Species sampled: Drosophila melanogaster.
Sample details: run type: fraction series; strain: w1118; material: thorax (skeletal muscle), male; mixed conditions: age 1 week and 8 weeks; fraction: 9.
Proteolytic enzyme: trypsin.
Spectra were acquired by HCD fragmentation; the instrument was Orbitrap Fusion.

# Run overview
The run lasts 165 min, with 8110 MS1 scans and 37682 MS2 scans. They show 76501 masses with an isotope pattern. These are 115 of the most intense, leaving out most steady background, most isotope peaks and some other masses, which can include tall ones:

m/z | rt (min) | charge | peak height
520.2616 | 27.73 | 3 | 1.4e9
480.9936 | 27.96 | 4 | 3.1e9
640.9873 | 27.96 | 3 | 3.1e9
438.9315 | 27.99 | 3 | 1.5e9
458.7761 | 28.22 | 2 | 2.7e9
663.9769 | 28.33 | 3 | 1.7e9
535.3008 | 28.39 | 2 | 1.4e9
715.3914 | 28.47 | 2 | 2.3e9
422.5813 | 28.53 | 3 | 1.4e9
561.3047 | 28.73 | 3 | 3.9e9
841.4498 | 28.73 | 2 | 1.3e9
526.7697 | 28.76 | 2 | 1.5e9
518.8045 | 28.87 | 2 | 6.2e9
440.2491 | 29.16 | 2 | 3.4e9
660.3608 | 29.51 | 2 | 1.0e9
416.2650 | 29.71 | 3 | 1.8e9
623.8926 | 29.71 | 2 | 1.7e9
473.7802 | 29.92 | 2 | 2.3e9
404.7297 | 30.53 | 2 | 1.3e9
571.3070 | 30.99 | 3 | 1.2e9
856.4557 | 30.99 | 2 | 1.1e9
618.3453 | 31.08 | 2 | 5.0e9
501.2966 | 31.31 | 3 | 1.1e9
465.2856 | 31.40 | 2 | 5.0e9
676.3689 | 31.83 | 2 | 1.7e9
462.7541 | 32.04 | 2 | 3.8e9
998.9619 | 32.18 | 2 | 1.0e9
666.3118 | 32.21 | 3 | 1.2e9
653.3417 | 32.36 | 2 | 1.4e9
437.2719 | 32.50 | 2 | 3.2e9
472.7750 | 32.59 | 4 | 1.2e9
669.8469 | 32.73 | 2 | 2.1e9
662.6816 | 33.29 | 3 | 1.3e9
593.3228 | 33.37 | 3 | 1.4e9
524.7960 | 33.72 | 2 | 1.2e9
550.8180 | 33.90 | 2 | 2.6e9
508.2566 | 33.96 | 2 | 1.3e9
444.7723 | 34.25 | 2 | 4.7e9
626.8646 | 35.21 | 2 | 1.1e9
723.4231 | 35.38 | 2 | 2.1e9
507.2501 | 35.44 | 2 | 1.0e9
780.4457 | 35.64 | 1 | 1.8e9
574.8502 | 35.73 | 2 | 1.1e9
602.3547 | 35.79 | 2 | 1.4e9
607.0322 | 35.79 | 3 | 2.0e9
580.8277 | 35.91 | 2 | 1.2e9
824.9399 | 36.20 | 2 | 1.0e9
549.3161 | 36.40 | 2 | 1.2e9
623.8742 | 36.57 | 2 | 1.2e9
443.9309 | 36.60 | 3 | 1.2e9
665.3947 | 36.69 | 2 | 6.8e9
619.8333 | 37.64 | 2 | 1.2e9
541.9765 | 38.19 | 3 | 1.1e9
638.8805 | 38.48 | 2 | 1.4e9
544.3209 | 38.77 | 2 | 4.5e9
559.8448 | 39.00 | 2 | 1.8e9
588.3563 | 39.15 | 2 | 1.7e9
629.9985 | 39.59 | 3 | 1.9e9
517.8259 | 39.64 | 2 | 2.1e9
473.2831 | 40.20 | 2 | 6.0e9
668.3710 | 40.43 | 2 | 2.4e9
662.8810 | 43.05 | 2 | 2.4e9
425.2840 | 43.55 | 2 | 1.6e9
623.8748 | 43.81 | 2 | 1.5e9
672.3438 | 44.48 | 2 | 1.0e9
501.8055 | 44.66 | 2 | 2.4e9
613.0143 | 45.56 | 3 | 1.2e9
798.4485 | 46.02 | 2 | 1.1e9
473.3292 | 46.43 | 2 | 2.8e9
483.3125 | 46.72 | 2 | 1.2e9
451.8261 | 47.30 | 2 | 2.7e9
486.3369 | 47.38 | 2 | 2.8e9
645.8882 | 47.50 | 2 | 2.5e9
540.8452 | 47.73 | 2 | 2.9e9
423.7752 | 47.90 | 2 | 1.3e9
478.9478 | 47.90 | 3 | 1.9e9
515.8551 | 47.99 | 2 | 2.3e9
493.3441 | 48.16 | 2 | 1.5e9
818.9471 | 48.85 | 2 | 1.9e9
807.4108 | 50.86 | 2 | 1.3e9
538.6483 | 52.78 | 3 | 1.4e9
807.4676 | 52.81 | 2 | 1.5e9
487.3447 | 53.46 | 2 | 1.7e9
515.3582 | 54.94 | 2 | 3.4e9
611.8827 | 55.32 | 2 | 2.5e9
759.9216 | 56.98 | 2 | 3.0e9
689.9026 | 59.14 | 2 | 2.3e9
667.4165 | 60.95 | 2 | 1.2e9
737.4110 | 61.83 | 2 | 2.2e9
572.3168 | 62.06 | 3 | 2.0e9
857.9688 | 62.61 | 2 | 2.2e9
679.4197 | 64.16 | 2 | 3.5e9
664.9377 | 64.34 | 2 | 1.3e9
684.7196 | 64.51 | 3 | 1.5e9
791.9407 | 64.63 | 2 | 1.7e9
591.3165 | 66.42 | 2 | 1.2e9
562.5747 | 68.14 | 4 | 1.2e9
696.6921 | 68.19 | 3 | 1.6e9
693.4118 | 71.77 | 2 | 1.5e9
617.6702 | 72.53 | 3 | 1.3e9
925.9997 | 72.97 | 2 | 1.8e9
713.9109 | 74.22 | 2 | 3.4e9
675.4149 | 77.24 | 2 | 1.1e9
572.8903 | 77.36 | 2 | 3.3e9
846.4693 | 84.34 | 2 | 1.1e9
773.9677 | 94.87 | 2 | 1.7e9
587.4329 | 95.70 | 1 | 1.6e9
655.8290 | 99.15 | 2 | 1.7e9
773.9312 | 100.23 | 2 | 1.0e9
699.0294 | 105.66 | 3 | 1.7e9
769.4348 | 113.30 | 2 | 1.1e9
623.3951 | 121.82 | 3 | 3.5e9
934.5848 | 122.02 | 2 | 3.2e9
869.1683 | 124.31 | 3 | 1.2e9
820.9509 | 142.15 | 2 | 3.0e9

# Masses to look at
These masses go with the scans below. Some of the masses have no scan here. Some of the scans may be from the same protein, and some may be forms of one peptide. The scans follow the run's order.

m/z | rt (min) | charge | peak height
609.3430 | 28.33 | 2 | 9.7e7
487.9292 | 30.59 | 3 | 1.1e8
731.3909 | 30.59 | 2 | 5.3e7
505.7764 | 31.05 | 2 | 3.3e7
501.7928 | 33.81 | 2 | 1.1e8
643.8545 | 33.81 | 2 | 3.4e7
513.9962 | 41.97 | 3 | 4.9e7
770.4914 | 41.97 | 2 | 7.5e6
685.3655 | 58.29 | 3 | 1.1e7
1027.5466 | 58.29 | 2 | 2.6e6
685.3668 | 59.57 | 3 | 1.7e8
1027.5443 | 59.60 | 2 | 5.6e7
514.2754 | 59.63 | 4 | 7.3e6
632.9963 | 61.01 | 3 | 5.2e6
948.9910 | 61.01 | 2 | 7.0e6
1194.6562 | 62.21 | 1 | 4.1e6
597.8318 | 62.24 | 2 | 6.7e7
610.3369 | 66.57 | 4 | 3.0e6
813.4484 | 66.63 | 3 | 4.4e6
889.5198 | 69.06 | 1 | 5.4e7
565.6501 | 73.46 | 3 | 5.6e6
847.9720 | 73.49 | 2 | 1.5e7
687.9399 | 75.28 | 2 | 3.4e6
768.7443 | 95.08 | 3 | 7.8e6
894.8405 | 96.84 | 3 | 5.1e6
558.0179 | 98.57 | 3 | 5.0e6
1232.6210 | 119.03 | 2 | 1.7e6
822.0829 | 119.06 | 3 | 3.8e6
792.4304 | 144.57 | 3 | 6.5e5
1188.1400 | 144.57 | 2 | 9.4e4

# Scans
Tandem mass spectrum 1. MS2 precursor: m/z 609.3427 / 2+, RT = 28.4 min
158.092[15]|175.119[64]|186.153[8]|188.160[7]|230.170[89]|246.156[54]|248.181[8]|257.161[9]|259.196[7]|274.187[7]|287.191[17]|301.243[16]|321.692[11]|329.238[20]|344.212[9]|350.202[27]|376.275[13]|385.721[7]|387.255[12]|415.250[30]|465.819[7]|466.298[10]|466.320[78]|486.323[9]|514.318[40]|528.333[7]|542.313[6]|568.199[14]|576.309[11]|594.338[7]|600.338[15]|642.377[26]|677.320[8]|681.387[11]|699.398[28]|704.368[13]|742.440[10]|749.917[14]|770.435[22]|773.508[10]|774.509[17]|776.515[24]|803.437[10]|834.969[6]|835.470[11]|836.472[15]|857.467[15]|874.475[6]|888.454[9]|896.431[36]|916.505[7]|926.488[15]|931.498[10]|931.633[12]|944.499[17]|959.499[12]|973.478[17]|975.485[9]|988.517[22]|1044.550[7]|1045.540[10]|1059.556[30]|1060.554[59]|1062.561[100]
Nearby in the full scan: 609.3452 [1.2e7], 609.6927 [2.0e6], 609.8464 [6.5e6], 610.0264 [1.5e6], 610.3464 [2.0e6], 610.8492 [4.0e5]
Sequence: (tmt)-GGAVQGASSVR, probability 99%
From: Protein THEM6 (CG4666, Q9W440)
What each peak is: 158.09 y(1)-NH3, 175.12 y(1), 230.17 whole tag, 257.16 y(2)-NH3, 259.20 a(1), 274.19 y(2), 287.19 b(1), 344.21 b(2), 387.26 a(3), 415.25 b(3), 486.32 a(4), 514.32 b(4), 576.31 y(6), 600.34 p-H2O^2+, 642.38 b(5), 681.39 b(6)-H2O, 699.40 b(6), 704.37 y(7), 742.44 a(7), 770.44 b(7), 803.44 y(8), 857.47 b(8), 874.48 y(9), 916.51 a(9), 926.49 b(9)-H2O, 931.50 y(10), 944.50 b(9)

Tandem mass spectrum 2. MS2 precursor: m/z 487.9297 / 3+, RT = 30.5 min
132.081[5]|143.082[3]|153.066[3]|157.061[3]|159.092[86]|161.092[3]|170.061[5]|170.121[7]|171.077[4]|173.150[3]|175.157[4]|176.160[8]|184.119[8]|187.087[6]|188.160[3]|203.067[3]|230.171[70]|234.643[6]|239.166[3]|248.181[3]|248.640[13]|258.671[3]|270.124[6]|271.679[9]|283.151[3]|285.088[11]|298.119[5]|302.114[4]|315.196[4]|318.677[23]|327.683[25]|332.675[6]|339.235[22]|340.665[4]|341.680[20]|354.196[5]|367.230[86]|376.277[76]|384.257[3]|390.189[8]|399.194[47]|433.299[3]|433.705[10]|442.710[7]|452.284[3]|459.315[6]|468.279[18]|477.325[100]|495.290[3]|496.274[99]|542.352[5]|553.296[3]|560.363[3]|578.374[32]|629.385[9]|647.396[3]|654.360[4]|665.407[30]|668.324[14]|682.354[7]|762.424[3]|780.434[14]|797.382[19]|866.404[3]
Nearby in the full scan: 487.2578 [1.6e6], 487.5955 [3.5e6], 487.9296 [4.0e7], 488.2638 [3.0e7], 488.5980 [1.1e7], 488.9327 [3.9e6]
Sequence: (tmt)-HEWDSTTK(tmt), probability 99%
From: Spectrin beta chain (beta-Spec, Q00963)
What each peak is: 159.09 imm. W, 184.12 b(1)^2+, 203.07 internal DS, 230.17 whole tag, 239.17 y(2)^2+, 248.64 b(2)^2+, 302.11 internal WD, 332.68 b(3)-H2O^2+, 339.24 a(1), 341.68 b(3)^2+, 367.23 b(1), 376.28 y(1), 390.19 b(4)-H2O^2+, 399.19 b(4)^2+, 433.71 b(5)-H2O^2+, 442.71 b(5)^2+, 459.32 y(2)-H2O, 468.28 a(2), 477.33 y(2), 496.27 b(2), 560.36 y(3)-H2O, 578.37 y(3), 647.40 y(4)-H2O, 654.36 a(3), 665.41 y(4), 682.35 b(3), 762.42 y(5)-H2O, 780.43 y(5), 797.38 b(4), 866.40 b(5)-H2O

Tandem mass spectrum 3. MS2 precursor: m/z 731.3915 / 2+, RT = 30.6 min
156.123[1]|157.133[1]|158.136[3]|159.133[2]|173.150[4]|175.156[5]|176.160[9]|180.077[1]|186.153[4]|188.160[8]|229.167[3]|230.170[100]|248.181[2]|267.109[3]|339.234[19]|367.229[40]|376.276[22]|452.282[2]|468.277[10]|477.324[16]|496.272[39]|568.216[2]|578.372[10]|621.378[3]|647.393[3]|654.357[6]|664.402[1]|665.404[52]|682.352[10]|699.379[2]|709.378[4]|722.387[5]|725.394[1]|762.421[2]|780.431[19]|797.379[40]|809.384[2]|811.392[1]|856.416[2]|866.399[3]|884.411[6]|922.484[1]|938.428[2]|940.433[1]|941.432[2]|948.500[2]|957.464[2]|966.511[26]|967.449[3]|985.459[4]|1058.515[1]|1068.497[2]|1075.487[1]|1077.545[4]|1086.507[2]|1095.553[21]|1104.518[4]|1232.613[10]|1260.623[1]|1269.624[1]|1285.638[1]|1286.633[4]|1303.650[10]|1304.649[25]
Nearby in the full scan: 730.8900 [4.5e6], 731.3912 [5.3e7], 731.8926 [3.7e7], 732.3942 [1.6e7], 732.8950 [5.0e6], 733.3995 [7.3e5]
The same neutral mass as scan 2, at another charge and at about the same time. The peaks in common include that scan's b(2), b(3), b(4), y(1), y(2), y(3), y(4) and y(5).
Sequence: (tmt)-HEWDSTTK(tmt), probability 99%
From: Spectrin beta chain (beta-Spec, Q00963)
What each peak is: 230.17 whole tag, 339.23 a(1), 367.23 b(1), 376.28 y(1), 468.28 a(2), 477.32 y(2), 496.27 b(2), 578.37 y(3), 647.39 y(4)-H2O, 654.36 a(3), 665.40 y(4), 682.35 b(3), 722.39 p-H2O^2+, 762.42 y(5)-H2O, 780.43 y(5), 797.38 b(4), 856.42 a(5), 866.40 b(5)-H2O, 884.41 b(5), 948.50 y(6)-H2O, 957.46 a(6), 966.51 y(6), 967.45 b(6)-H2O, 985.46 b(6), 1058.52 a(7), 1068.50 b(7)-H2O, 1077.55 y(7)-H2O, 1086.51 b(7), 1095.55 y(7)

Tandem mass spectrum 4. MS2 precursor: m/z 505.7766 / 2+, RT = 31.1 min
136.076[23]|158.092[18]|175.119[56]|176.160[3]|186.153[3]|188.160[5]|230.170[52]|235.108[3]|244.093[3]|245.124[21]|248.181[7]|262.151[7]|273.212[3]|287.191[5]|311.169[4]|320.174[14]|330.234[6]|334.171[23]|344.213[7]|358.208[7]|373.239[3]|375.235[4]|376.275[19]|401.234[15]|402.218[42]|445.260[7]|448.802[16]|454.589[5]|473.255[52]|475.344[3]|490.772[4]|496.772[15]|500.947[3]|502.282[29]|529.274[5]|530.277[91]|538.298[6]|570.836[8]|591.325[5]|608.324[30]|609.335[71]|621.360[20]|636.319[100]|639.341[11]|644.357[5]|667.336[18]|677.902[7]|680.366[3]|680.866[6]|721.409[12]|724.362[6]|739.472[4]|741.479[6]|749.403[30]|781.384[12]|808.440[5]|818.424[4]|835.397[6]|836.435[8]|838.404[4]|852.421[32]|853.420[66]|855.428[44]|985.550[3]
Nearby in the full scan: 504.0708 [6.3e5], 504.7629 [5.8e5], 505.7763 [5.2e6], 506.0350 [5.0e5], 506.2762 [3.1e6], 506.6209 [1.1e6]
Sequence: (tmt)-GDAYLSR, probability 99%
From: LD10016p (Dmel\CG2004, Q9W3C3)
What each peak is: 136.08 imm. Y, 158.09 y(1)-NH3, 175.12 y(1), 230.17 whole tag, 235.11 internal AY, 245.12 y(2)-NH3, 262.15 y(2), 287.19 b(1), 358.21 y(3)-NH3, 375.24 y(3), 402.22 b(2), 445.26 a(3), 473.26 b(3), 496.77 p-H2O^2+, 538.30 y(4), 591.33 y(5)-H2O, 608.32 a(4), 609.34 y(5), 636.32 b(4), 721.41 a(5), 724.36 y(6), 749.40 b(5), 808.44 a(6), 818.42 b(6)-H2O, 836.44 b(6)

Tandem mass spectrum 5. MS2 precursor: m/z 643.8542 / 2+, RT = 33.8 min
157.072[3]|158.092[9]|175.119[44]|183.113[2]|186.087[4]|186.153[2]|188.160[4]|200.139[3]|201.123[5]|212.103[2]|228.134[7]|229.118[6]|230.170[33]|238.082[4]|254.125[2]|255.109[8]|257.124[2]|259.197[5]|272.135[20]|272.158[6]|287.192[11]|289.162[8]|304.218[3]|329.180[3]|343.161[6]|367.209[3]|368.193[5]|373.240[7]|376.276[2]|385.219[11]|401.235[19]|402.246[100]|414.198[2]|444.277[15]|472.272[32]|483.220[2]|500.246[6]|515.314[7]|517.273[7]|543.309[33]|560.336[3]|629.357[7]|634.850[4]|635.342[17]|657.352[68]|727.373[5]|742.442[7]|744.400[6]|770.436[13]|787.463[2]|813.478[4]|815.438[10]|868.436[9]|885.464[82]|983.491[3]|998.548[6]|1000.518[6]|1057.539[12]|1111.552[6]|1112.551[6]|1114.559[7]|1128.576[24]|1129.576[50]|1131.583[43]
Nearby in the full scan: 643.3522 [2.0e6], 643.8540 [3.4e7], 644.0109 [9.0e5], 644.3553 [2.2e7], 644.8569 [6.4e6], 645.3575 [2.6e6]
Sequence: (tmt)-GNAANIDLNR, probability 99%
From: Carboxypeptidase D (svr, P42787)
What each peak is: 158.09 y(1)-NH3, 175.12 y(1), 186.09 internal NA, 200.14 internal NI-CO, 201.12 internal ID-CO, 228.13 internal NI, 229.12 internal ID, 230.17 whole tag, 257.12 internal NAA, 259.20 a(1), 272.14 y(2)-NH3, 287.19 b(1), 289.16 y(2), 343.16 internal NID, 373.24 a(2), 385.22 y(3)-NH3, 401.24 b(2), 402.25 y(3), 414.20 internal ANID, 444.28 a(3), 472.27 b(3), 500.25 y(4)-NH3, 515.31 a(4), 517.27 y(4), 543.31 b(4), 629.36 a(5), 634.85 p-H2O^2+, 635.34 p-NH3^2+, 657.35 b(5), 727.37 y(6)-NH3, 742.44 a(6), 744.40 y(6), 770.44 b(6), 815.44 y(7), 868.44 b(7)-NH3, 885.46 b(7), 983.49 y(9)-NH3, 998.55 b(8), 1000.52 y(9)

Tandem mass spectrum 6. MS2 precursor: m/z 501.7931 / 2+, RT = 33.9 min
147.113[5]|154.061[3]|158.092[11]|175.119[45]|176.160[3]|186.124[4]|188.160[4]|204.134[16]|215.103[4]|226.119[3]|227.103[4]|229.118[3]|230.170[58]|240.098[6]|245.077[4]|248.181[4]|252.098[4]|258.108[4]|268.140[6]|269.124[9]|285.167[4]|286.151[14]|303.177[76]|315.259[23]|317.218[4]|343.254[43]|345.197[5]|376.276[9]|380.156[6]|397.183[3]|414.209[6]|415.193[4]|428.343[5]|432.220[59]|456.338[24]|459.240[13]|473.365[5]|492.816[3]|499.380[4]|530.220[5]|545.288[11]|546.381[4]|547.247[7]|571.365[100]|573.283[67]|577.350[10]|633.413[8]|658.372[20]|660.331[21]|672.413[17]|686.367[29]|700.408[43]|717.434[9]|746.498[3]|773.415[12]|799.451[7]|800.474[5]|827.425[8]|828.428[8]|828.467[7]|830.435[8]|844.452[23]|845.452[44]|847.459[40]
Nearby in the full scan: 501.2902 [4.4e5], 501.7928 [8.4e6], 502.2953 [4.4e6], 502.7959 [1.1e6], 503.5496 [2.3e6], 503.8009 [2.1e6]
Sequence: (tmt)-ILDEAGR, probability 95%
From: RE36610p (Acsx4, Q86P31)
What each peak is: 158.09 y(1)-NH3, 175.12 y(1), 229.12 internal LD, 230.17 whole tag, 240.10 internal EAG-H2O, 245.08 internal DE, 258.11 internal EAG, 285.17 y(3)-H2O, 286.15 y(3)-NH3, 303.18 y(3), 315.26 a(1), 343.25 b(1), 414.21 y(4)-H2O, 415.19 y(4)-NH3, 428.34 a(2), 432.22 y(4), 456.34 b(2), 530.22 y(5)-NH3, 547.25 y(5), 571.37 b(3), 660.33 y(6), 672.41 a(4), 700.41 b(4), 800.47 a(6), 828.47 b(6)

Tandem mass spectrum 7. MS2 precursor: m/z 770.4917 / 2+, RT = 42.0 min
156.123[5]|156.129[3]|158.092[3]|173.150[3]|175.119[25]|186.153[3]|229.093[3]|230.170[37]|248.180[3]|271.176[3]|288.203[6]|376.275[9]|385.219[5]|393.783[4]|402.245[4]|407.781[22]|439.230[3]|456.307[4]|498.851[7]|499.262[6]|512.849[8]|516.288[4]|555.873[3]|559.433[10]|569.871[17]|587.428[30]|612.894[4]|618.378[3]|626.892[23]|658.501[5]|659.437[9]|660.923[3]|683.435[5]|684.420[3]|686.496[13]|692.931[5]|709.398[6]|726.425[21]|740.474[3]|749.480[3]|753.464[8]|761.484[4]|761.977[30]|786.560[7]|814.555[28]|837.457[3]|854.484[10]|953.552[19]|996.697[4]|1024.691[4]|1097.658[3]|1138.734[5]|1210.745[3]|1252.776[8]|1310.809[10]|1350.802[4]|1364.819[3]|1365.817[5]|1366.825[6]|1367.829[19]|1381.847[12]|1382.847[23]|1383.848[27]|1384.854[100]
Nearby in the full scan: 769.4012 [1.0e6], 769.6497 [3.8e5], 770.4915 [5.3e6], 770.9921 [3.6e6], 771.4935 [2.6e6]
Sequence: (tmt)-K(tmt)VQPLNNLR, probability 99%
From: tyrosinase (Q27598)
What each peak is: 158.09 y(1)-NH3, 175.12 y(1), 229.09 internal NN, 230.17 whole tag, 271.18 y(2)-NH3, 288.20 y(2), 385.22 y(3)-NH3, 402.25 y(3), 439.23 internal PLNN, 456.31 b(4)^2+, 499.26 y(4)-NH3, 512.85 b(5)^2+, 516.29 y(4), 559.43 a(1), 569.87 b(6)^2+, 587.43 b(1), 618.38 b(7)-NH3^2+, 626.89 b(7)^2+, 658.50 a(2), 683.44 b(8)^2+, 686.50 b(2), 709.40 y(6)-NH3, 726.43 y(6), 761.48 p-H2O^2+, 761.98 p-NH3^2+, 786.56 a(3), 814.56 b(3), 837.46 y(7)-NH3, 854.48 y(7), 953.55 y(8), 996.70 a(5), 1024.69 b(5), 1138.73 b(6), 1252.78 b(7)

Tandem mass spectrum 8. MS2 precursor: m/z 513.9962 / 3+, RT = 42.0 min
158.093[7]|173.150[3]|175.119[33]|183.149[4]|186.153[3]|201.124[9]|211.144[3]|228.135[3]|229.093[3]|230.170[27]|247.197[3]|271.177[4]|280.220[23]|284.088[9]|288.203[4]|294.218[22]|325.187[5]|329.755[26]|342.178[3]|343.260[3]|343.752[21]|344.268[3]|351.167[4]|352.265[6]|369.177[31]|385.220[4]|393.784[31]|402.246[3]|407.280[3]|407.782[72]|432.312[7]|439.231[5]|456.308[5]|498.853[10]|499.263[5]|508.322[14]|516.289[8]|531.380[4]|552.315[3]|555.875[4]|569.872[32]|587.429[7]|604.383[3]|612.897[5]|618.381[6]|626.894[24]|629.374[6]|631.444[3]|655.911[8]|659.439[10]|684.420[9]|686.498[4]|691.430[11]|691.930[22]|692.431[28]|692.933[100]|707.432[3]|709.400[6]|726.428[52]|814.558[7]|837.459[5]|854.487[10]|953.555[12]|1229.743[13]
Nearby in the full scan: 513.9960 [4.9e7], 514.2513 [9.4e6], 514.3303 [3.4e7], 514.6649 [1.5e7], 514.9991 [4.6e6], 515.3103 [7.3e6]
Same neutral mass as scan 7, at another charge and at about the same time. Recurring here: scan 7's b(7)^2+, y(1), y(2), y(3), y(4), y(6), y(7) and y(8).
Sequence: (tmt)-K(tmt)VQPLNNLR, probability 99%
From: tyrosinase (Q27598)
What each peak is: 158.09 y(1)-NH3, 175.12 y(1), 183.15 internal PL-CO, 211.14 internal PL, 228.14 internal VQ, 229.09 internal NN, 230.17 whole tag, 271.18 y(2)-NH3, 288.20 y(2), 294.22 b(1)^2+, 325.19 internal VQP, 342.18 internal LNN, 343.75 b(2)^2+, 385.22 y(3)-NH3, 402.25 y(3), 407.78 b(3)^2+, 439.23 internal PLNN, 456.31 b(4)^2+, 499.26 y(4)-NH3, 508.32 p-NH3^3+, 516.29 y(4), 552.32 internal PLNNL, 569.87 b(6)^2+, 587.43 b(1), 618.38 b(7)-NH3^2+, 626.89 b(7)^2+, 629.37 y(5), 686.50 b(2), 709.40 y(6)-NH3, 726.43 y(6), 814.56 b(3), 837.46 y(7)-NH3, 854.49 y(7), 953.56 y(8)

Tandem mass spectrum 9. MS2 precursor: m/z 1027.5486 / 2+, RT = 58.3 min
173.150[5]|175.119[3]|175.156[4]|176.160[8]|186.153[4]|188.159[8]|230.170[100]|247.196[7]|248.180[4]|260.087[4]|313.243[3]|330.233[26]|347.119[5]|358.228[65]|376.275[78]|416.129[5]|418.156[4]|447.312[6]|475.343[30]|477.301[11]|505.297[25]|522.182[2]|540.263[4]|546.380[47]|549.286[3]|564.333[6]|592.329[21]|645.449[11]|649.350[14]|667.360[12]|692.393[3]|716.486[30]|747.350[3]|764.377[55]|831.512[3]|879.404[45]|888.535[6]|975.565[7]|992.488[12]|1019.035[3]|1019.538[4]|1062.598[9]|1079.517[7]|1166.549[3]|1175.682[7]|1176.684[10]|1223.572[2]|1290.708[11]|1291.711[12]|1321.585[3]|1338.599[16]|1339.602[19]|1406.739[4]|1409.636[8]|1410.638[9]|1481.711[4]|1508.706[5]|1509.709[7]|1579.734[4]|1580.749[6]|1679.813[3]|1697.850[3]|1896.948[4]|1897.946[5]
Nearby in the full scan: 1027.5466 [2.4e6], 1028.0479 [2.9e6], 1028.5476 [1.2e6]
Sequence: (tmt)-QFSGDDISSGDAVAVK(tmt), probability 99%
From: Spectrin beta chain (beta-Spec, Q00963)
What each peak is: 230.17 whole tag, 260.09 internal SGD, 330.23 a(1), 347.12 internal SSGD, 358.23 b(1), 376.28 y(1), 475.34 y(2), 477.30 a(2), 505.30 b(2), 546.38 y(3), 564.33 a(3), 592.33 b(3), 645.45 y(4), 649.35 b(4), 716.49 y(5), 747.35 b(5)-NH3, 764.38 b(5), 831.51 y(6), 879.40 b(6), 888.54 y(7), 975.57 y(8), 992.49 b(7), 1019.04 p-NH3^2+, 1019.54 p-NH3^2+ M+1, 1062.60 y(9), 1079.52 b(8), 1166.55 b(9), 1175.68 y(10), 1176.68 y(10) M+1, 1223.57 b(10), 1290.71 y(11), 1291.71 y(11) M+1, 1338.60 b(11), 1339.60 b(11) M+1, 1409.64 b(12), 1410.64 b(12) M+1, 1508.71 b(13), 1509.71 b(13) M+1, 1579.73 b(14), 1580.75 b(14) M+1

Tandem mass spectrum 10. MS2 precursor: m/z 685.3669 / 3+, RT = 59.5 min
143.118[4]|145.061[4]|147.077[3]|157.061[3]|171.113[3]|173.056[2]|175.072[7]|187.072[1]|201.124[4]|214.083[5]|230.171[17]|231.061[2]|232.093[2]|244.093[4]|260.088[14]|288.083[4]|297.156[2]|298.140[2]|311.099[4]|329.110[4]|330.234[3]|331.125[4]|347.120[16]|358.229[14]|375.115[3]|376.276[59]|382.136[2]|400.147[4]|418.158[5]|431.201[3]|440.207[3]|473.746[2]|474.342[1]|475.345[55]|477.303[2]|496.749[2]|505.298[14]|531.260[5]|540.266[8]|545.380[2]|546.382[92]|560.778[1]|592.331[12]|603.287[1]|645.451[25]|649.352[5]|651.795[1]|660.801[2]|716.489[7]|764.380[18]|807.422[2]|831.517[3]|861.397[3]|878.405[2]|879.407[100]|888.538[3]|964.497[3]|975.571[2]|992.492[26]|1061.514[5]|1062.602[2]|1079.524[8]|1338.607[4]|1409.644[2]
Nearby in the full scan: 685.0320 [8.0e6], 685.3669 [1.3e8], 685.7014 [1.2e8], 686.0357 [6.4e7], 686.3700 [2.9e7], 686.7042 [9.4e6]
Same neutral mass as scan 9, at another charge. The peaks in common include scan 9's y(2), y(3), y(4), y(5), y(6), y(7), y(8) and y(9).
Sequence: (tmt)-QFSGDDISSGDAVAVK(tmt), probability 99%
From: Spectrin beta chain (beta-Spec, Q00963)
What each peak is: 143.12 internal AV-CO, 145.06 internal SG, 147.08 internal SS-CO, 157.06 internal SS-H2O, 171.11 internal AV, 173.06 internal GD, 175.07 internal SS, 187.07 internal DA, 201.12 internal IS, 214.08 internal SSG-H2O, 230.17 whole tag, 231.06 internal DD, 232.09 internal SSG, 244.09 internal GDA, 260.09 internal SGD, 288.08 internal GDD, 330.23 a(1), 331.13 internal SGDA, 347.12 internal SSGD, 358.23 b(1), 375.12 internal SGDD, 376.28 y(1), 475.35 y(2), 477.30 a(2), 505.30 b(2), 546.38 y(3), 592.33 b(3), 645.45 y(4), 649.35 b(4), 716.49 y(5), 764.38 b(5), 831.52 y(6), 861.40 b(6)-H2O, 879.41 b(6), 888.54 y(7), 964.50 a(7), 975.57 y(8), 992.49 b(7), 1061.51 b(8)-H2O, 1062.60 y(9), 1079.52 b(8), 1338.61 b(11), 1409.64 b(12)

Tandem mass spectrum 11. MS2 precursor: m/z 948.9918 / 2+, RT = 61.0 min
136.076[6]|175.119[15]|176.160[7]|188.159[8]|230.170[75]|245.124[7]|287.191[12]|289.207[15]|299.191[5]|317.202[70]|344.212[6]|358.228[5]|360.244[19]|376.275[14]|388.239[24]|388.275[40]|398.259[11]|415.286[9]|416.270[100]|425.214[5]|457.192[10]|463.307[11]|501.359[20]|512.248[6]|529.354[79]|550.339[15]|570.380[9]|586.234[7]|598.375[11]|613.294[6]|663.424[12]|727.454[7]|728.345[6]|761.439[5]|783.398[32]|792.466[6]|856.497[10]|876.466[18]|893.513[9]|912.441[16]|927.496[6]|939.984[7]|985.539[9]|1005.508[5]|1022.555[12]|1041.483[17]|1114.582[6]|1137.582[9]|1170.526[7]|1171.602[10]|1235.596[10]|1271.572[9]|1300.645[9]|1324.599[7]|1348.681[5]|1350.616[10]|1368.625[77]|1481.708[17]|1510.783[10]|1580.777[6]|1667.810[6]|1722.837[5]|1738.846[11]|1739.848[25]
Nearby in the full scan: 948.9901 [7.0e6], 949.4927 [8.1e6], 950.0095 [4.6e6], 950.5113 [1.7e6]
Sequence: (tmt)-SVLPTEEEGLTSYSR, probability 99%
From: tRNA (guanine(37)-N(1))-methyltransferase (CG32281, Q8IRE4)
What each peak is: 136.08 imm. Y, 175.12 y(1), 230.17 whole tag, 245.12 y(2)-NH3, 289.21 a(1), 317.20 b(1), 388.28 a(2), 398.26 b(2)-H2O, 416.27 b(2), 425.21 y(3), 457.19 internal PTEE, 501.36 a(3), 512.25 y(4), 529.35 b(3), 586.23 internal PTEEE, 613.29 y(5), 727.45 b(5), 783.40 y(7), 856.50 b(6), 912.44 y(8), 939.98 p-H2O^2+, 985.54 b(7), 1041.48 y(9), 1114.58 b(8), 1170.53 y(10), 1171.60 b(9), 1271.57 y(11), 1350.62 y(12)-H2O, 1368.63 y(12), 1481.71 y(13), 1580.78 y(14)

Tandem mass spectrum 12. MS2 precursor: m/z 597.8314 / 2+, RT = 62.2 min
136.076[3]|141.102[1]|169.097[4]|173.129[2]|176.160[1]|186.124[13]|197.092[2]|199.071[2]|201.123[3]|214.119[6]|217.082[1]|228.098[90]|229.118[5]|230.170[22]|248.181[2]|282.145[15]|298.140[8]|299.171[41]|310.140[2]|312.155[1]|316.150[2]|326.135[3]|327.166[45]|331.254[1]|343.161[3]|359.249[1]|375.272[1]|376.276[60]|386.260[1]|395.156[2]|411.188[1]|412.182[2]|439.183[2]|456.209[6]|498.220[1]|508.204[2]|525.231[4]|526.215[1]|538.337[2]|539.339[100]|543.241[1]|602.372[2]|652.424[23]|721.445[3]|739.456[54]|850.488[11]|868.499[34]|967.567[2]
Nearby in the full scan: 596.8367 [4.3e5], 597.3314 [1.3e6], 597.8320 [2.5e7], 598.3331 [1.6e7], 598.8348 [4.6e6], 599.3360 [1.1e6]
Sequence: (ac)-ANVESLYK(tmt), probability 99%
From: 26S proteasome non-ATPase regulatory subunit 8 (Rpn12, Q9V436)
What each peak is: 136.08 imm. Y, 173.13 internal SL-CO, 186.12 internal NV-CO, 199.07 internal ES-H2O, 201.12 internal SL, 214.12 internal NV, 217.08 internal ES, 228.10 b(2), 229.12 internal VE, 230.17 whole tag, 298.14 internal VES-H2O, 299.17 a(3), 310.14 b(3)-NH3, 316.15 internal VES, 327.17 b(3), 343.16 internal NVE, 359.25 y(1)-NH3, 376.28 y(1), 439.18 b(4)-NH3, 456.21 b(4), 525.23 b(5)-H2O, 526.22 b(5)-NH3, 539.34 y(2), 543.24 b(5), 652.42 y(3), 721.45 y(4)-H2O, 739.46 y(4), 850.49 y(5)-H2O, 868.50 y(5), 967.57 y(6)

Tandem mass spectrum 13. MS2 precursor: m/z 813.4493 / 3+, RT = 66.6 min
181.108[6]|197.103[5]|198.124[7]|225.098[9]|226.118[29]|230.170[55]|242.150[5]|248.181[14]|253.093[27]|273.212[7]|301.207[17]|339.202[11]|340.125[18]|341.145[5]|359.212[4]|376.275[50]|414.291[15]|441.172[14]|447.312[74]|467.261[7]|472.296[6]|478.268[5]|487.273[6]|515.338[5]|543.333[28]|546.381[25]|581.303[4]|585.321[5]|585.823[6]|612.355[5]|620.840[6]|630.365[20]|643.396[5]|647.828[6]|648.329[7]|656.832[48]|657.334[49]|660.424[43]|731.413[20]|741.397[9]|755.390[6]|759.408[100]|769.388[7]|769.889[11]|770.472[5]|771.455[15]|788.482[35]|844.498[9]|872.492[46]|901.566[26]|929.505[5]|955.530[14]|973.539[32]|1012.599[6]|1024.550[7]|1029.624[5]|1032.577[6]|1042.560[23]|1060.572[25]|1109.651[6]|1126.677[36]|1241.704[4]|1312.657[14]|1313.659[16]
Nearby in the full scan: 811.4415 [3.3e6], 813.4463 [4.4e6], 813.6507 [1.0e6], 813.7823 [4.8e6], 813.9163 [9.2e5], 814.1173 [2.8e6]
Sequence: (tmt)-ALESEITSHDPQLQNVAK(tmt), probability 99%
From: Spectrin beta chain (beta-Spec, Q00963)
What each peak is: 197.10 internal SH-CO, 198.12 internal PQ-CO, 225.10 internal SH, 226.12 internal PQ, 230.17 whole tag, 242.15 internal QL, 253.09 internal HD, 273.21 a(1), 301.21 b(1), 339.20 internal PQL, 340.13 internal SHD, 341.15 internal DPQ, 376.28 y(1), 414.29 b(2), 441.17 internal TSHD, 447.31 y(2), 467.26 internal PQLQ, 515.34 a(3), 543.33 b(3), 546.38 y(3), 581.30 internal PQLQN, 612.36 b(4)-H2O, 630.37 b(4), 643.40 y(4)-NH3, 647.83 b(10)-H2O^2+, 648.33 b(10)-H2O^2+ M+1, 656.83 b(10)^2+, 657.33 b(10)^2+ M+1, 660.42 y(4), 731.41 a(5), 741.40 b(5)-H2O, 759.41 b(5), 769.39 b(12)^2+, 769.89 b(12)^2+ M+1, 771.46 y(5)-NH3, 788.48 y(5), 844.50 a(6), 872.49 b(6), 901.57 y(6), 955.53 b(7)-H2O, 973.54 b(7), 1012.60 y(7)-NH3, 1029.62 y(7), 1032.58 a(8), 1042.56 b(8)-H2O, 1060.57 b(8), 1109.65 y(8)-NH3, 1126.68 y(8), 1241.70 y(9), 1312.66 b(10), 1313.66 b(10) M+1

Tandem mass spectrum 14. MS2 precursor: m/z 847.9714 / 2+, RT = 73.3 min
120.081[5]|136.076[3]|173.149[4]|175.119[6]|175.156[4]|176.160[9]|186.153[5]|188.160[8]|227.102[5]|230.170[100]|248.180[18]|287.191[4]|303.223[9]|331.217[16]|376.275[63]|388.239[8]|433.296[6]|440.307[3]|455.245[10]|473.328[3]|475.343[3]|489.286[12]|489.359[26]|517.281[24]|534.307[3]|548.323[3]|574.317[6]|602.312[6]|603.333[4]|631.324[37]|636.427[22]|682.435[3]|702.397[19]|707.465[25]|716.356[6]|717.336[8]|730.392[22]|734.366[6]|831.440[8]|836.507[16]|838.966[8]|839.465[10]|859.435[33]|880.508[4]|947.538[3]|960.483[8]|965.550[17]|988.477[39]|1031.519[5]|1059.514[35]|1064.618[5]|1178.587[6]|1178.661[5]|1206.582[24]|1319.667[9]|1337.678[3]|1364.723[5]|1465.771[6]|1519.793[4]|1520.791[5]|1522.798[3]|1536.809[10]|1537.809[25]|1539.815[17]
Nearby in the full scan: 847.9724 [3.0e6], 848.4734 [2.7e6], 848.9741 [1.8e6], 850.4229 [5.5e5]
Sequence: (tmt)-TGENVEEAFLK(tmt), probability 99%
From: small monomeric GTPase (Rab4-RB, B5RJE3)
What each peak is: 120.08 imm. F, 230.17 whole tag, 303.22 a(1), 331.22 b(1), 376.28 y(1), 388.24 b(2), 489.29 a(3), 489.36 y(2), 517.28 b(3), 603.33 a(4), 631.32 b(4), 636.43 y(3), 702.40 a(5), 707.47 y(4), 730.39 b(5), 831.44 a(6), 836.51 y(5), 838.97 p-H2O^2+, 839.47 p-NH3^2+, 859.44 b(6), 947.54 y(6)-H2O, 960.48 a(7), 965.55 y(6), 988.48 b(7), 1031.52 a(8), 1059.51 b(8), 1064.62 y(7), 1178.59 a(9), 1178.66 y(8), 1206.58 b(9), 1319.67 b(10), 1364.72 y(10)

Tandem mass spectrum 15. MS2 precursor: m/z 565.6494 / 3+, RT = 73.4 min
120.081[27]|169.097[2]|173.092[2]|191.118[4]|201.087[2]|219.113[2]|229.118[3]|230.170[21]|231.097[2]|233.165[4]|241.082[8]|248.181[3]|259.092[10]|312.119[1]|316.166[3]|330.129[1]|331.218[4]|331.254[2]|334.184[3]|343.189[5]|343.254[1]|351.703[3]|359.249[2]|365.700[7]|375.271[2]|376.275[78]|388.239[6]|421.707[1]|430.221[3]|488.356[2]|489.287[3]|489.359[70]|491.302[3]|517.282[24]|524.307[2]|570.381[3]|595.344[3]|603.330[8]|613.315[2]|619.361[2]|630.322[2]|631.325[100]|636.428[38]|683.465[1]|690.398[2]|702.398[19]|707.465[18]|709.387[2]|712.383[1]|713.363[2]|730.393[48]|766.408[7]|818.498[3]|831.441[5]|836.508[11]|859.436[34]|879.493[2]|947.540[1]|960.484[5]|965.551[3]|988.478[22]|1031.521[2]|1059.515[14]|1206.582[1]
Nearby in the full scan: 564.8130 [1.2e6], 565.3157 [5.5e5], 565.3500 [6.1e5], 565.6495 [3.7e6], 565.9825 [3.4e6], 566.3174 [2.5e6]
Same neutral mass as scan 14, in a different charge state and at about the same time. The peaks in common include that scan's b(8), b(9), y(1), y(2), y(3), y(4), y(5) and y(6).
Sequence: (tmt)-TGENVEEAFLK(tmt), probability 99%
From: small monomeric GTPase (Rab4-RB, B5RJE3)
What each peak is: 120.08 imm. F, 173.09 internal EA-CO, 191.12 internal AF-CO, 201.09 internal EA, 219.11 internal AF, 229.12 internal VE, 230.17 whole tag, 231.10 internal EE-CO, 241.08 internal EE-H2O, 259.09 internal EE, 312.12 internal EEA-H2O, 330.13 internal EEA, 331.22 b(1), 359.25 y(1)-NH3, 376.28 y(1), 388.24 b(2), 489.29 a(3), 489.36 y(2), 517.28 b(3), 603.33 a(4), 613.32 b(4)-H2O, 631.33 b(4), 636.43 y(3), 702.40 a(5), 707.47 y(4), 712.38 b(5)-H2O, 713.36 b(5)-NH3, 730.39 b(5), 818.50 y(5)-H2O, 831.44 a(6), 836.51 y(5), 859.44 b(6), 947.54 y(6)-H2O, 960.48 a(7), 965.55 y(6), 988.48 b(7), 1031.52 a(8), 1059.52 b(8), 1206.58 b(9)

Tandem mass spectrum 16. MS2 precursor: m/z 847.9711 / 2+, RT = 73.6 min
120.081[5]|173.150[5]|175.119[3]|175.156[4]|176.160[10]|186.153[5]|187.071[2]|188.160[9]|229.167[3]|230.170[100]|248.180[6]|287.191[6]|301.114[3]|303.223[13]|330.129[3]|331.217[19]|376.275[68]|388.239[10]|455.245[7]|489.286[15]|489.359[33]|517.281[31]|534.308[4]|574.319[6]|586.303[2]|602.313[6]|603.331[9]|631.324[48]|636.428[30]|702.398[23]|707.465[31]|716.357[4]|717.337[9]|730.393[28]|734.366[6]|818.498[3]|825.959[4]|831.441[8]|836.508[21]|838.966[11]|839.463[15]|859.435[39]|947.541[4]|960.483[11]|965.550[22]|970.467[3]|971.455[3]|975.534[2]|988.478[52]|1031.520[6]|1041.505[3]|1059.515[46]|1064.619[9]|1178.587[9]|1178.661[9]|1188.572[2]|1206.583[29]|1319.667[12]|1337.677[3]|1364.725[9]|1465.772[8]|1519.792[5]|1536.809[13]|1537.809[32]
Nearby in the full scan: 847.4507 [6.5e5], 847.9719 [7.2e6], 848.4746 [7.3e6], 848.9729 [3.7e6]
The same precursor as scan 14 and at about the same time. Recurring here: that scan's y(2), y(3), y(4), y(5), y(6), y(7), y(8) and y(10).
Sequence: (tmt)-TGENVEEAFLK(tmt), probability 99%
From: small monomeric GTPase (Rab4-RB, B5RJE3)
What each peak is: 120.08 imm. F, 187.07 internal GE, 230.17 whole tag, 301.11 internal GEN, 303.22 a(1), 330.13 internal EEA, 331.22 b(1), 376.28 y(1), 388.24 b(2), 489.29 a(3), 489.36 y(2), 517.28 b(3), 603.33 a(4), 631.32 b(4), 636.43 y(3), 702.40 a(5), 707.47 y(4), 730.39 b(5), 818.50 y(5)-H2O, 831.44 a(6), 836.51 y(5), 838.97 p-H2O^2+, 839.46 p-NH3^2+, 859.44 b(6), 947.54 y(6)-H2O, 960.48 a(7), 965.55 y(6), 970.47 b(7)-H2O, 971.46 b(7)-NH3, 988.48 b(7), 1031.52 a(8), 1041.51 b(8)-H2O, 1059.52 b(8), 1064.62 y(7), 1178.59 a(9), 1178.66 y(8), 1188.57 b(9)-H2O, 1206.58 b(9), 1319.67 b(10), 1364.73 y(10)

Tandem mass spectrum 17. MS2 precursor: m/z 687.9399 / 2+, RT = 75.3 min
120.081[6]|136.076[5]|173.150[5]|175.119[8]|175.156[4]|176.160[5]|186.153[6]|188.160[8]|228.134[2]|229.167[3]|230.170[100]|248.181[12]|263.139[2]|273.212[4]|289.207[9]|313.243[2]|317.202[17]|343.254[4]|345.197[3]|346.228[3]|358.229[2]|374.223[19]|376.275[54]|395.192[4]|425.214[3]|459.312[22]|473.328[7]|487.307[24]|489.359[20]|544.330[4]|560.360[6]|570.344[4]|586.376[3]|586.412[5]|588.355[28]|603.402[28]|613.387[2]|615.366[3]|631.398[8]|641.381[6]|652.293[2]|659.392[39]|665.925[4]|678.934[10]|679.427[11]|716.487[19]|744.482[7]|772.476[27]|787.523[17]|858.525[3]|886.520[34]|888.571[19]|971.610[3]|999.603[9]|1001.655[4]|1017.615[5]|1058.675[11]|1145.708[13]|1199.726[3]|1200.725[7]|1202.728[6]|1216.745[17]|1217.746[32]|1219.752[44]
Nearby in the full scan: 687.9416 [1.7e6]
Sequence: (tmt)-SGLTALNLK(tmt), probability 99%
From: IP06563p (Dmel\CG13856, Q9VD16)
What each peak is: 228.13 internal LN, 230.17 whole tag, 289.21 a(1), 317.20 b(1), 346.23 a(2), 374.22 b(2), 376.28 y(1), 459.31 a(3), 487.31 b(3), 489.36 y(2), 560.36 a(4), 570.34 b(4)-H2O, 586.38 y(3)-NH3, 588.36 b(4), 603.40 y(3), 631.40 a(5), 641.38 b(5)-H2O, 659.39 b(5), 678.93 p-H2O^2+, 679.43 p-NH3^2+, 716.49 y(4), 744.48 a(6), 772.48 b(6), 787.52 y(5), 858.53 a(7), 886.52 b(7), 888.57 y(6), 971.61 a(8), 999.60 b(8), 1001.66 y(7), 1058.68 y(8)

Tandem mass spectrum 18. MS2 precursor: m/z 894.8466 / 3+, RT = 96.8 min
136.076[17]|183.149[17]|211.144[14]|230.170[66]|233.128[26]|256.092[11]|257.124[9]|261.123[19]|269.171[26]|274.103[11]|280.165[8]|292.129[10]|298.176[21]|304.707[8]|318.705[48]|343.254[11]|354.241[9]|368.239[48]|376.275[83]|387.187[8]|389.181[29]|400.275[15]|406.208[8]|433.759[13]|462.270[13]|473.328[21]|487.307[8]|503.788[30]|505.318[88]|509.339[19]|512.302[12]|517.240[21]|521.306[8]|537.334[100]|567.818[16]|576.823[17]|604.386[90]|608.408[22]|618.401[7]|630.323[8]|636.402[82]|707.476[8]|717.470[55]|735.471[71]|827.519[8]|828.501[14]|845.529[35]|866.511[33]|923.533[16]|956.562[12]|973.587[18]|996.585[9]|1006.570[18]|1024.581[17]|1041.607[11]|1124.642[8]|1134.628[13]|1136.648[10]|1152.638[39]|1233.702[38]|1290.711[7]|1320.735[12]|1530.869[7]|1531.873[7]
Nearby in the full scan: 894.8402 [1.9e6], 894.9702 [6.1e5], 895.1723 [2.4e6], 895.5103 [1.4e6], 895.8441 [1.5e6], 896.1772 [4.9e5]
Sequence: (tmt)-LGHVVMGTQPLSPYQQLVEK(tmt), probability 90%
From: Eukaryotic translation initiation factor 3 subunit E (eIF3e, O77410)
What each peak is: 136.08 imm. Y, 183.15 internal PL-CO, 211.14 internal PL, 230.17 whole tag, 233.13 internal PY-CO, 257.12 internal QQ, 261.12 internal PY, 269.17 b(3)^2+, 280.17 internal PLS-H2O, 292.13 internal YQ, 298.18 internal PLS, 318.71 b(4)^2+, 343.25 b(1), 368.24 b(5)^2+, 376.28 y(1), 389.18 internal PYQ, 400.28 b(2), 433.76 b(6)^2+, 462.27 b(7)^2+, 487.31 y(2)-H2O, 503.79 b(8)-H2O^2+, 505.32 y(2), 509.34 a(3), 517.24 internal PYQQ, 537.33 b(3), 567.82 b(9)-H2O^2+, 576.82 b(9)^2+, 604.39 y(3), 608.41 a(4), 630.32 internal PYQQL, 636.40 b(4), 707.48 a(5), 717.47 y(4), 735.47 b(5), 827.52 y(5)-H2O, 828.50 y(5)-NH3, 845.53 y(5), 866.51 b(6), 923.53 b(7), 956.56 y(6)-NH3, 973.59 y(6), 996.59 a(8), 1006.57 b(8)-H2O, 1024.58 b(8), 1124.64 a(9), 1134.63 b(9)-H2O, 1136.65 y(7), 1152.64 b(9), 1233.70 y(8), 1320.74 y(9), 1530.87 y(11), 1531.87 y(11) M+1

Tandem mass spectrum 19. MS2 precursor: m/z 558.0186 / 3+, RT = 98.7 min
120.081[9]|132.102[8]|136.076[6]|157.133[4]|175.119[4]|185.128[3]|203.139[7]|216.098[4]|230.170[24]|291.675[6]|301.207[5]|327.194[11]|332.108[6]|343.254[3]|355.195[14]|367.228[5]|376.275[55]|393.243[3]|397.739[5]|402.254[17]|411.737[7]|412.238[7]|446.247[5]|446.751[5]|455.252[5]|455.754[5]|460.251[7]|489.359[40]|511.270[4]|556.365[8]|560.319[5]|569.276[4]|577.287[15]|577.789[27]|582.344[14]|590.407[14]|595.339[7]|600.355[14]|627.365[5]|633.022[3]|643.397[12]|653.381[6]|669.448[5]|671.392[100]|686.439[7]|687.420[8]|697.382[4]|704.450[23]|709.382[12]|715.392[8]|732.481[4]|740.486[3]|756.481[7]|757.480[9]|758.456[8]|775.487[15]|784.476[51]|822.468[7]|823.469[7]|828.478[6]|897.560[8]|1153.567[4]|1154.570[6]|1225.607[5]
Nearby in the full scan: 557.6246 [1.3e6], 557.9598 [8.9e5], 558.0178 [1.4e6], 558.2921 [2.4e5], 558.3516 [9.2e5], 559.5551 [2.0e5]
Sequence: (tmt)-ATPTAILANTLK(tmt), probability 99%
From: carboxylesterase (clt, Q9W2F4)
What each peak is: 157.13 internal AI-CO, 185.13 internal AI, 216.10 internal NT, 230.17 whole tag, 301.21 b(1), 376.28 y(1), 402.25 b(2), 489.36 y(2), 582.34 b(4)-H2O, 590.41 y(3), 600.36 b(4), 643.40 a(5), 653.38 b(5)-H2O, 671.39 b(5), 686.44 y(4)-H2O, 687.42 y(4)-NH3, 704.45 y(4), 756.48 a(6), 757.48 y(5)-H2O, 758.46 y(5)-NH3, 775.49 y(5), 784.48 b(6), 897.56 b(7)

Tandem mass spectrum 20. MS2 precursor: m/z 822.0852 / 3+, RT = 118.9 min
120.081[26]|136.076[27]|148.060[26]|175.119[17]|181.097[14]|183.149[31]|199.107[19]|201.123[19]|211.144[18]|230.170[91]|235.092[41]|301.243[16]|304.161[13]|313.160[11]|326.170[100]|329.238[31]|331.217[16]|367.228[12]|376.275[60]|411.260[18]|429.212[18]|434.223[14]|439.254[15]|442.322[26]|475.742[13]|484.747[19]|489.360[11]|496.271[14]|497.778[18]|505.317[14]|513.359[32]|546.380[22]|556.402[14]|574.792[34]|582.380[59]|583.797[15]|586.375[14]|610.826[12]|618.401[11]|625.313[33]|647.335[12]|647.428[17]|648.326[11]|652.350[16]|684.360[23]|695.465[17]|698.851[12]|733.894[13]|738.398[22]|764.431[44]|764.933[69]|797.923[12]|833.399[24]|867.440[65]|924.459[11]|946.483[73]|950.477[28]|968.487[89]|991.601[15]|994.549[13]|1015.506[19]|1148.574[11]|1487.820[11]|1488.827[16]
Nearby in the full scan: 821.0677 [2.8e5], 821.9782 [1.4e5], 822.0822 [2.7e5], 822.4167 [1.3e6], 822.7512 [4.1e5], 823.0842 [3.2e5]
Sequence: (tmt)-HEELETPTFTTYIPIDISE, probability 99%
From: Chloride intracellular channel Clic (Clic, Q9VY78)
What each peak is: 120.08 imm. F, 136.08 imm. Y, 148.06 y(1), 230.17 whole tag, 235.09 y(2), 313.16 b(3)^2+, 326.17 internal PID, 367.23 b(1), 434.22 b(5)^2+, 439.25 internal IPID, 475.74 b(6)-H2O^2+, 484.75 b(6)^2+, 496.27 b(2), 574.79 b(8)-H2O^2+, 583.80 b(8)^2+, 625.31 b(3), 648.33 b(9)-H2O^2+, 698.85 b(10)-H2O^2+, 738.40 b(4), 867.44 b(5), 950.48 b(6)-H2O, 968.49 b(6), 1148.57 b(8)-H2O

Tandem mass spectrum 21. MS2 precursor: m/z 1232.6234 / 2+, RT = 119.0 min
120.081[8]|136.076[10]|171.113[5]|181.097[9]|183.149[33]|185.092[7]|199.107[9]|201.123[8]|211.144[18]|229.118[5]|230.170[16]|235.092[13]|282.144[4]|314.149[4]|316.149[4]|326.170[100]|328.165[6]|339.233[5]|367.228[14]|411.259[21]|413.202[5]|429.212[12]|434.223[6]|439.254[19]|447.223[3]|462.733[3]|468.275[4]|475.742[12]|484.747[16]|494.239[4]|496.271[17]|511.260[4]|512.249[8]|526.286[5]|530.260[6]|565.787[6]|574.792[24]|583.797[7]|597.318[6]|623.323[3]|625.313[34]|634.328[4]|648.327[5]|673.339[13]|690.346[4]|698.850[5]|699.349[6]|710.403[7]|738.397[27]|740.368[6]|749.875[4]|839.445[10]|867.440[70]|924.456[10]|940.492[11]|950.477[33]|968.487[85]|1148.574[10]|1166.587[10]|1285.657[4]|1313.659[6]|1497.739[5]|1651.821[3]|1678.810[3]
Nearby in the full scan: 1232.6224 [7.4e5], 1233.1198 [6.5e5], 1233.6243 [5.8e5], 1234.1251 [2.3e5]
The same neutral mass as scan 20, in a different charge state and at about the same time. The peaks in common include scan 20's b(1), b(2), b(3), b(4), b(5), b(6) and y(2).
Sequence: (tmt)-HEELETPTFTTYIPIDISE, probability 99%
From: Chloride intracellular channel Clic (Clic, Q9VY78)
What each peak is: 120.08 imm. F, 136.08 imm. Y, 171.11 internal TP-CO, 181.10 internal TP-H2O, 183.15 internal IP-CO, 199.11 internal TP, 201.12 internal IS, 211.14 internal IP, 229.12 internal ID, 230.17 whole tag, 235.09 y(2), 316.15 internal DIS, 326.17 internal PID, 339.23 a(1), 367.23 b(1), 439.25 internal IPID, 447.22 internal TPTF, 468.28 a(2), 496.27 b(2), 526.29 internal PIDIS, 597.32 a(3), 625.31 b(3), 648.33 b(9)-H2O^2+, 673.34 y(6), 698.85 b(10)-H2O^2+, 699.35 b(10)-H2O^2+ M+1, 710.40 a(4), 738.40 b(4), 839.45 a(5), 867.44 b(5), 940.49 a(6), 950.48 b(6)-H2O, 968.49 b(6), 1148.57 b(8)-H2O, 1166.59 b(8), 1285.66 a(9), 1313.66 b(9), 1497.74 b(11)-H2O, 1678.81 b(12)

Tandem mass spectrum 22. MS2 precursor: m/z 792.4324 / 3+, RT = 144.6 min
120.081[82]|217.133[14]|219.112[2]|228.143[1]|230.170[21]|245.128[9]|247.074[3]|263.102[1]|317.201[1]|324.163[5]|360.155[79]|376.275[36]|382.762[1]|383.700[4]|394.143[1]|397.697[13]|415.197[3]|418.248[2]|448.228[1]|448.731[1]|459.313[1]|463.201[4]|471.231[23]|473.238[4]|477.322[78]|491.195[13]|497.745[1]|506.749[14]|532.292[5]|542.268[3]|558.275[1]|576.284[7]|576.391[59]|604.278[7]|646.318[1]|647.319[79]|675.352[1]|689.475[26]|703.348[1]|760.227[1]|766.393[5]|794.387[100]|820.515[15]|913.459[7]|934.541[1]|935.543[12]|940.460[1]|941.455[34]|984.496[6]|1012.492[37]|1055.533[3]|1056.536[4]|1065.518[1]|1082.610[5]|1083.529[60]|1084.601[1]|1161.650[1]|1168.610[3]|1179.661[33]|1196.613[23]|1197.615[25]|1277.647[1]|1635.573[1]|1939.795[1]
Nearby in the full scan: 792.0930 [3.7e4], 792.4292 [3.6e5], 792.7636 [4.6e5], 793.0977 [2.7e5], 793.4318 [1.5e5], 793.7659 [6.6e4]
Sequence: (tmt)-STNDFFAALPFDMLVTK(tmt), probability 99%
From: RH24258p (Jhbp14, Q8SXF9)
What each peak is: 120.08 imm. F, 217.13 internal PF-CO, 219.11 internal FA, 230.17 whole tag, 245.13 internal PF, 247.07 internal DM, 263.10 internal DF, 317.20 b(1), 360.16 internal PFD, 376.28 y(1), 394.14 internal FDM, 418.25 b(2), 459.31 y(2)-H2O, 473.24 internal LPFD, 477.32 y(2), 491.20 internal PFDM, 532.29 b(3), 576.39 y(3), 604.28 internal PFDML, 647.32 b(4), 689.48 y(4), 703.35 internal PFDMLV, 766.39 a(5), 794.39 b(5), 820.52 y(5), 913.46 a(6), 935.54 y(6), 941.46 b(6), 984.50 a(7), 1012.49 b(7), 1055.53 a(8), 1056.54 a(8) M+1, 1065.52 b(8)-H2O, 1082.61 y(7), 1083.53 b(8), 1161.65 y(8)-H2O, 1168.61 a(9), 1179.66 y(8), 1196.61 b(9), 1197.62 b(9) M+1

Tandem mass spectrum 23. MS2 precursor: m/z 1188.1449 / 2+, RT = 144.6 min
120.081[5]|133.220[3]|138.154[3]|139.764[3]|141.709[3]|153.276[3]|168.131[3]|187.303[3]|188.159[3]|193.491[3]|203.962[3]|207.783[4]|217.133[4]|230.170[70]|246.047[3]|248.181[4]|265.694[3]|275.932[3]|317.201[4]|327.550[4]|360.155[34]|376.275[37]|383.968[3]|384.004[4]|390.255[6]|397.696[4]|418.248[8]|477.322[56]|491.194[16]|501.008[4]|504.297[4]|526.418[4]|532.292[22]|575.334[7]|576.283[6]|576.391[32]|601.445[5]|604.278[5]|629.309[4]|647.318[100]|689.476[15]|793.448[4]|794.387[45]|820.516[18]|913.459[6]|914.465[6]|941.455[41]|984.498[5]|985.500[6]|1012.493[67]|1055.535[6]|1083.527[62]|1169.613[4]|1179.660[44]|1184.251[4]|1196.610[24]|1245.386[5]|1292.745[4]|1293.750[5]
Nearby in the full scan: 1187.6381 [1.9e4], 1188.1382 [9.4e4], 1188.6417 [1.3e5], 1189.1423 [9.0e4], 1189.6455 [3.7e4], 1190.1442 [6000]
The same neutral mass as scan 22, in a different charge state and at about the same time. The peaks in common include scan 22's b(8), b(9), y(1), y(2), y(3), y(4), y(5) and y(8).
Sequence: (tmt)-STNDFFAALPFDMLVTK(tmt), probability 99%
From: RH24258p (Jhbp14, Q8SXF9)
What each peak is: 120.08 imm. F, 230.17 whole tag, 317.20 b(1), 360.16 internal PFD, 376.28 y(1), 390.26 a(2), 418.25 b(2), 477.32 y(2), 491.19 internal PFDM, 504.30 a(3), 532.29 b(3), 576.39 y(3), 604.28 internal PFDML, 629.31 b(4)-H2O, 647.32 b(4), 689.48 y(4), 794.39 b(5), 820.52 y(5), 913.46 a(6), 914.47 a(6) M+1, 941.46 b(6), 984.50 a(7), 985.50 a(7) M+1, 1012.49 b(7), 1055.54 a(8), 1083.53 b(8), 1179.66 y(8), 1196.61 b(9), 1292.75 y(9), 1293.75 y(9) M+1

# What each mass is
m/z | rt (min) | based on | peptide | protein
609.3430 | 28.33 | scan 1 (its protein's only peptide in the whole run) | (tmt)-GGAVQGASSVR | CG4666 (rests on one peptide)
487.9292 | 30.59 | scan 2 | (tmt)-HEWDSTTK(tmt) | beta-Spec
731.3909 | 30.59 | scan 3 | (tmt)-HEWDSTTK(tmt) | beta-Spec
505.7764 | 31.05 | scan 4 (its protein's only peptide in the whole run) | (tmt)-GDAYLSR | LD10016p (Q9W3C3) (rests on one peptide)
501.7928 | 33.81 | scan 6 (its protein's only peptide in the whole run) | (tmt)-ILDEAGR | Acsx4 (rests on one peptide)
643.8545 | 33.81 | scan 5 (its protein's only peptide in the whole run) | (tmt)-GNAANIDLNR | svr (rests on one peptide)
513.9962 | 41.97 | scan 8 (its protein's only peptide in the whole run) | (tmt)-K(tmt)VQPLNNLR | tyrosinase (Q27598) (rests on one peptide)
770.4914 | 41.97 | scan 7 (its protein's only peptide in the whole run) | (tmt)-K(tmt)VQPLNNLR | tyrosinase (Q27598) (rests on one peptide)
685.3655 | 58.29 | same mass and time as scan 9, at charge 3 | (tmt)-QFSGDDISSGDAVAVK(tmt) | beta-Spec
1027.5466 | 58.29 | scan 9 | (tmt)-QFSGDDISSGDAVAVK(tmt) | beta-Spec
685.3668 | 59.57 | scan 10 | (tmt)-QFSGDDISSGDAVAVK(tmt) | beta-Spec
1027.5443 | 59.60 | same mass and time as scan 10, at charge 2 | (tmt)-QFSGDDISSGDAVAVK(tmt) | beta-Spec
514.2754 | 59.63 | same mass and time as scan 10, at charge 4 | (tmt)-QFSGDDISSGDAVAVK(tmt) | beta-Spec
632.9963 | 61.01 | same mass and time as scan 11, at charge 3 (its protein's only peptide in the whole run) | (tmt)-SVLPTEEEGLTSYSR | CG32281 (rests on one peptide)
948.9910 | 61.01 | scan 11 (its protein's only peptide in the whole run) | (tmt)-SVLPTEEEGLTSYSR | CG32281 (rests on one peptide)
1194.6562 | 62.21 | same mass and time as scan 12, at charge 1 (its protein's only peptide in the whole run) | (ac)-ANVESLYK(tmt) | Rpn12 (rests on one peptide)
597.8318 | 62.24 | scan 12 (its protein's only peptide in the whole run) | (ac)-ANVESLYK(tmt) | Rpn12 (rests on one peptide)
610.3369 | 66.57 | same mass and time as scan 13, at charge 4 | (tmt)-ALESEITSHDPQLQNVAK(tmt) | beta-Spec
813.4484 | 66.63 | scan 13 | (tmt)-ALESEITSHDPQLQNVAK(tmt) | beta-Spec
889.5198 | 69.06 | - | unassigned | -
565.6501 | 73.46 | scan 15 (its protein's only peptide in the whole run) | (tmt)-TGENVEEAFLK(tmt) | Rab4-RB (rests on one peptide)
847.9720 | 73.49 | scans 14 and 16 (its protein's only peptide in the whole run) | (tmt)-TGENVEEAFLK(tmt) | Rab4-RB (rests on one peptide)
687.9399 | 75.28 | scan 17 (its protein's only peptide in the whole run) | (tmt)-SGLTALNLK(tmt) | IP06563p (Q9VD16) (rests on one peptide)
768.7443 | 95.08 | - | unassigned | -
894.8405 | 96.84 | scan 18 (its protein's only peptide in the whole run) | (tmt)-LGHVVMGTQPLSPYQQLVEK(tmt) | eIF3e (rests on one peptide)
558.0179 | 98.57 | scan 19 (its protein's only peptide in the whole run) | (tmt)-ATPTAILANTLK(tmt) | clt (rests on one peptide)
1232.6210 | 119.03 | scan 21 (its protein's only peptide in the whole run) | (tmt)-HEELETPTFTTYIPIDISE | Clic (rests on one peptide)
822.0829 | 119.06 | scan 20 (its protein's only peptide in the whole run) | (tmt)-HEELETPTFTTYIPIDISE | Clic (rests on one peptide)
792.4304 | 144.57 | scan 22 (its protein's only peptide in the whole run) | (tmt)-STNDFFAALPFDMLVTK(tmt) | Jhbp14 (rests on one peptide)
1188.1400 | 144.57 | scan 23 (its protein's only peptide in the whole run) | (tmt)-STNDFFAALPFDMLVTK(tmt) | Jhbp14 (rests on one peptide)

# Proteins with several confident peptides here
- Scans 2, 3, 9, 10 and 13: 3 peptides of Spectrin beta chain (beta-Spec, Q00963). These scans cover residues 679-696, 1658-1673 and 2158-2165 of its 2291 residues.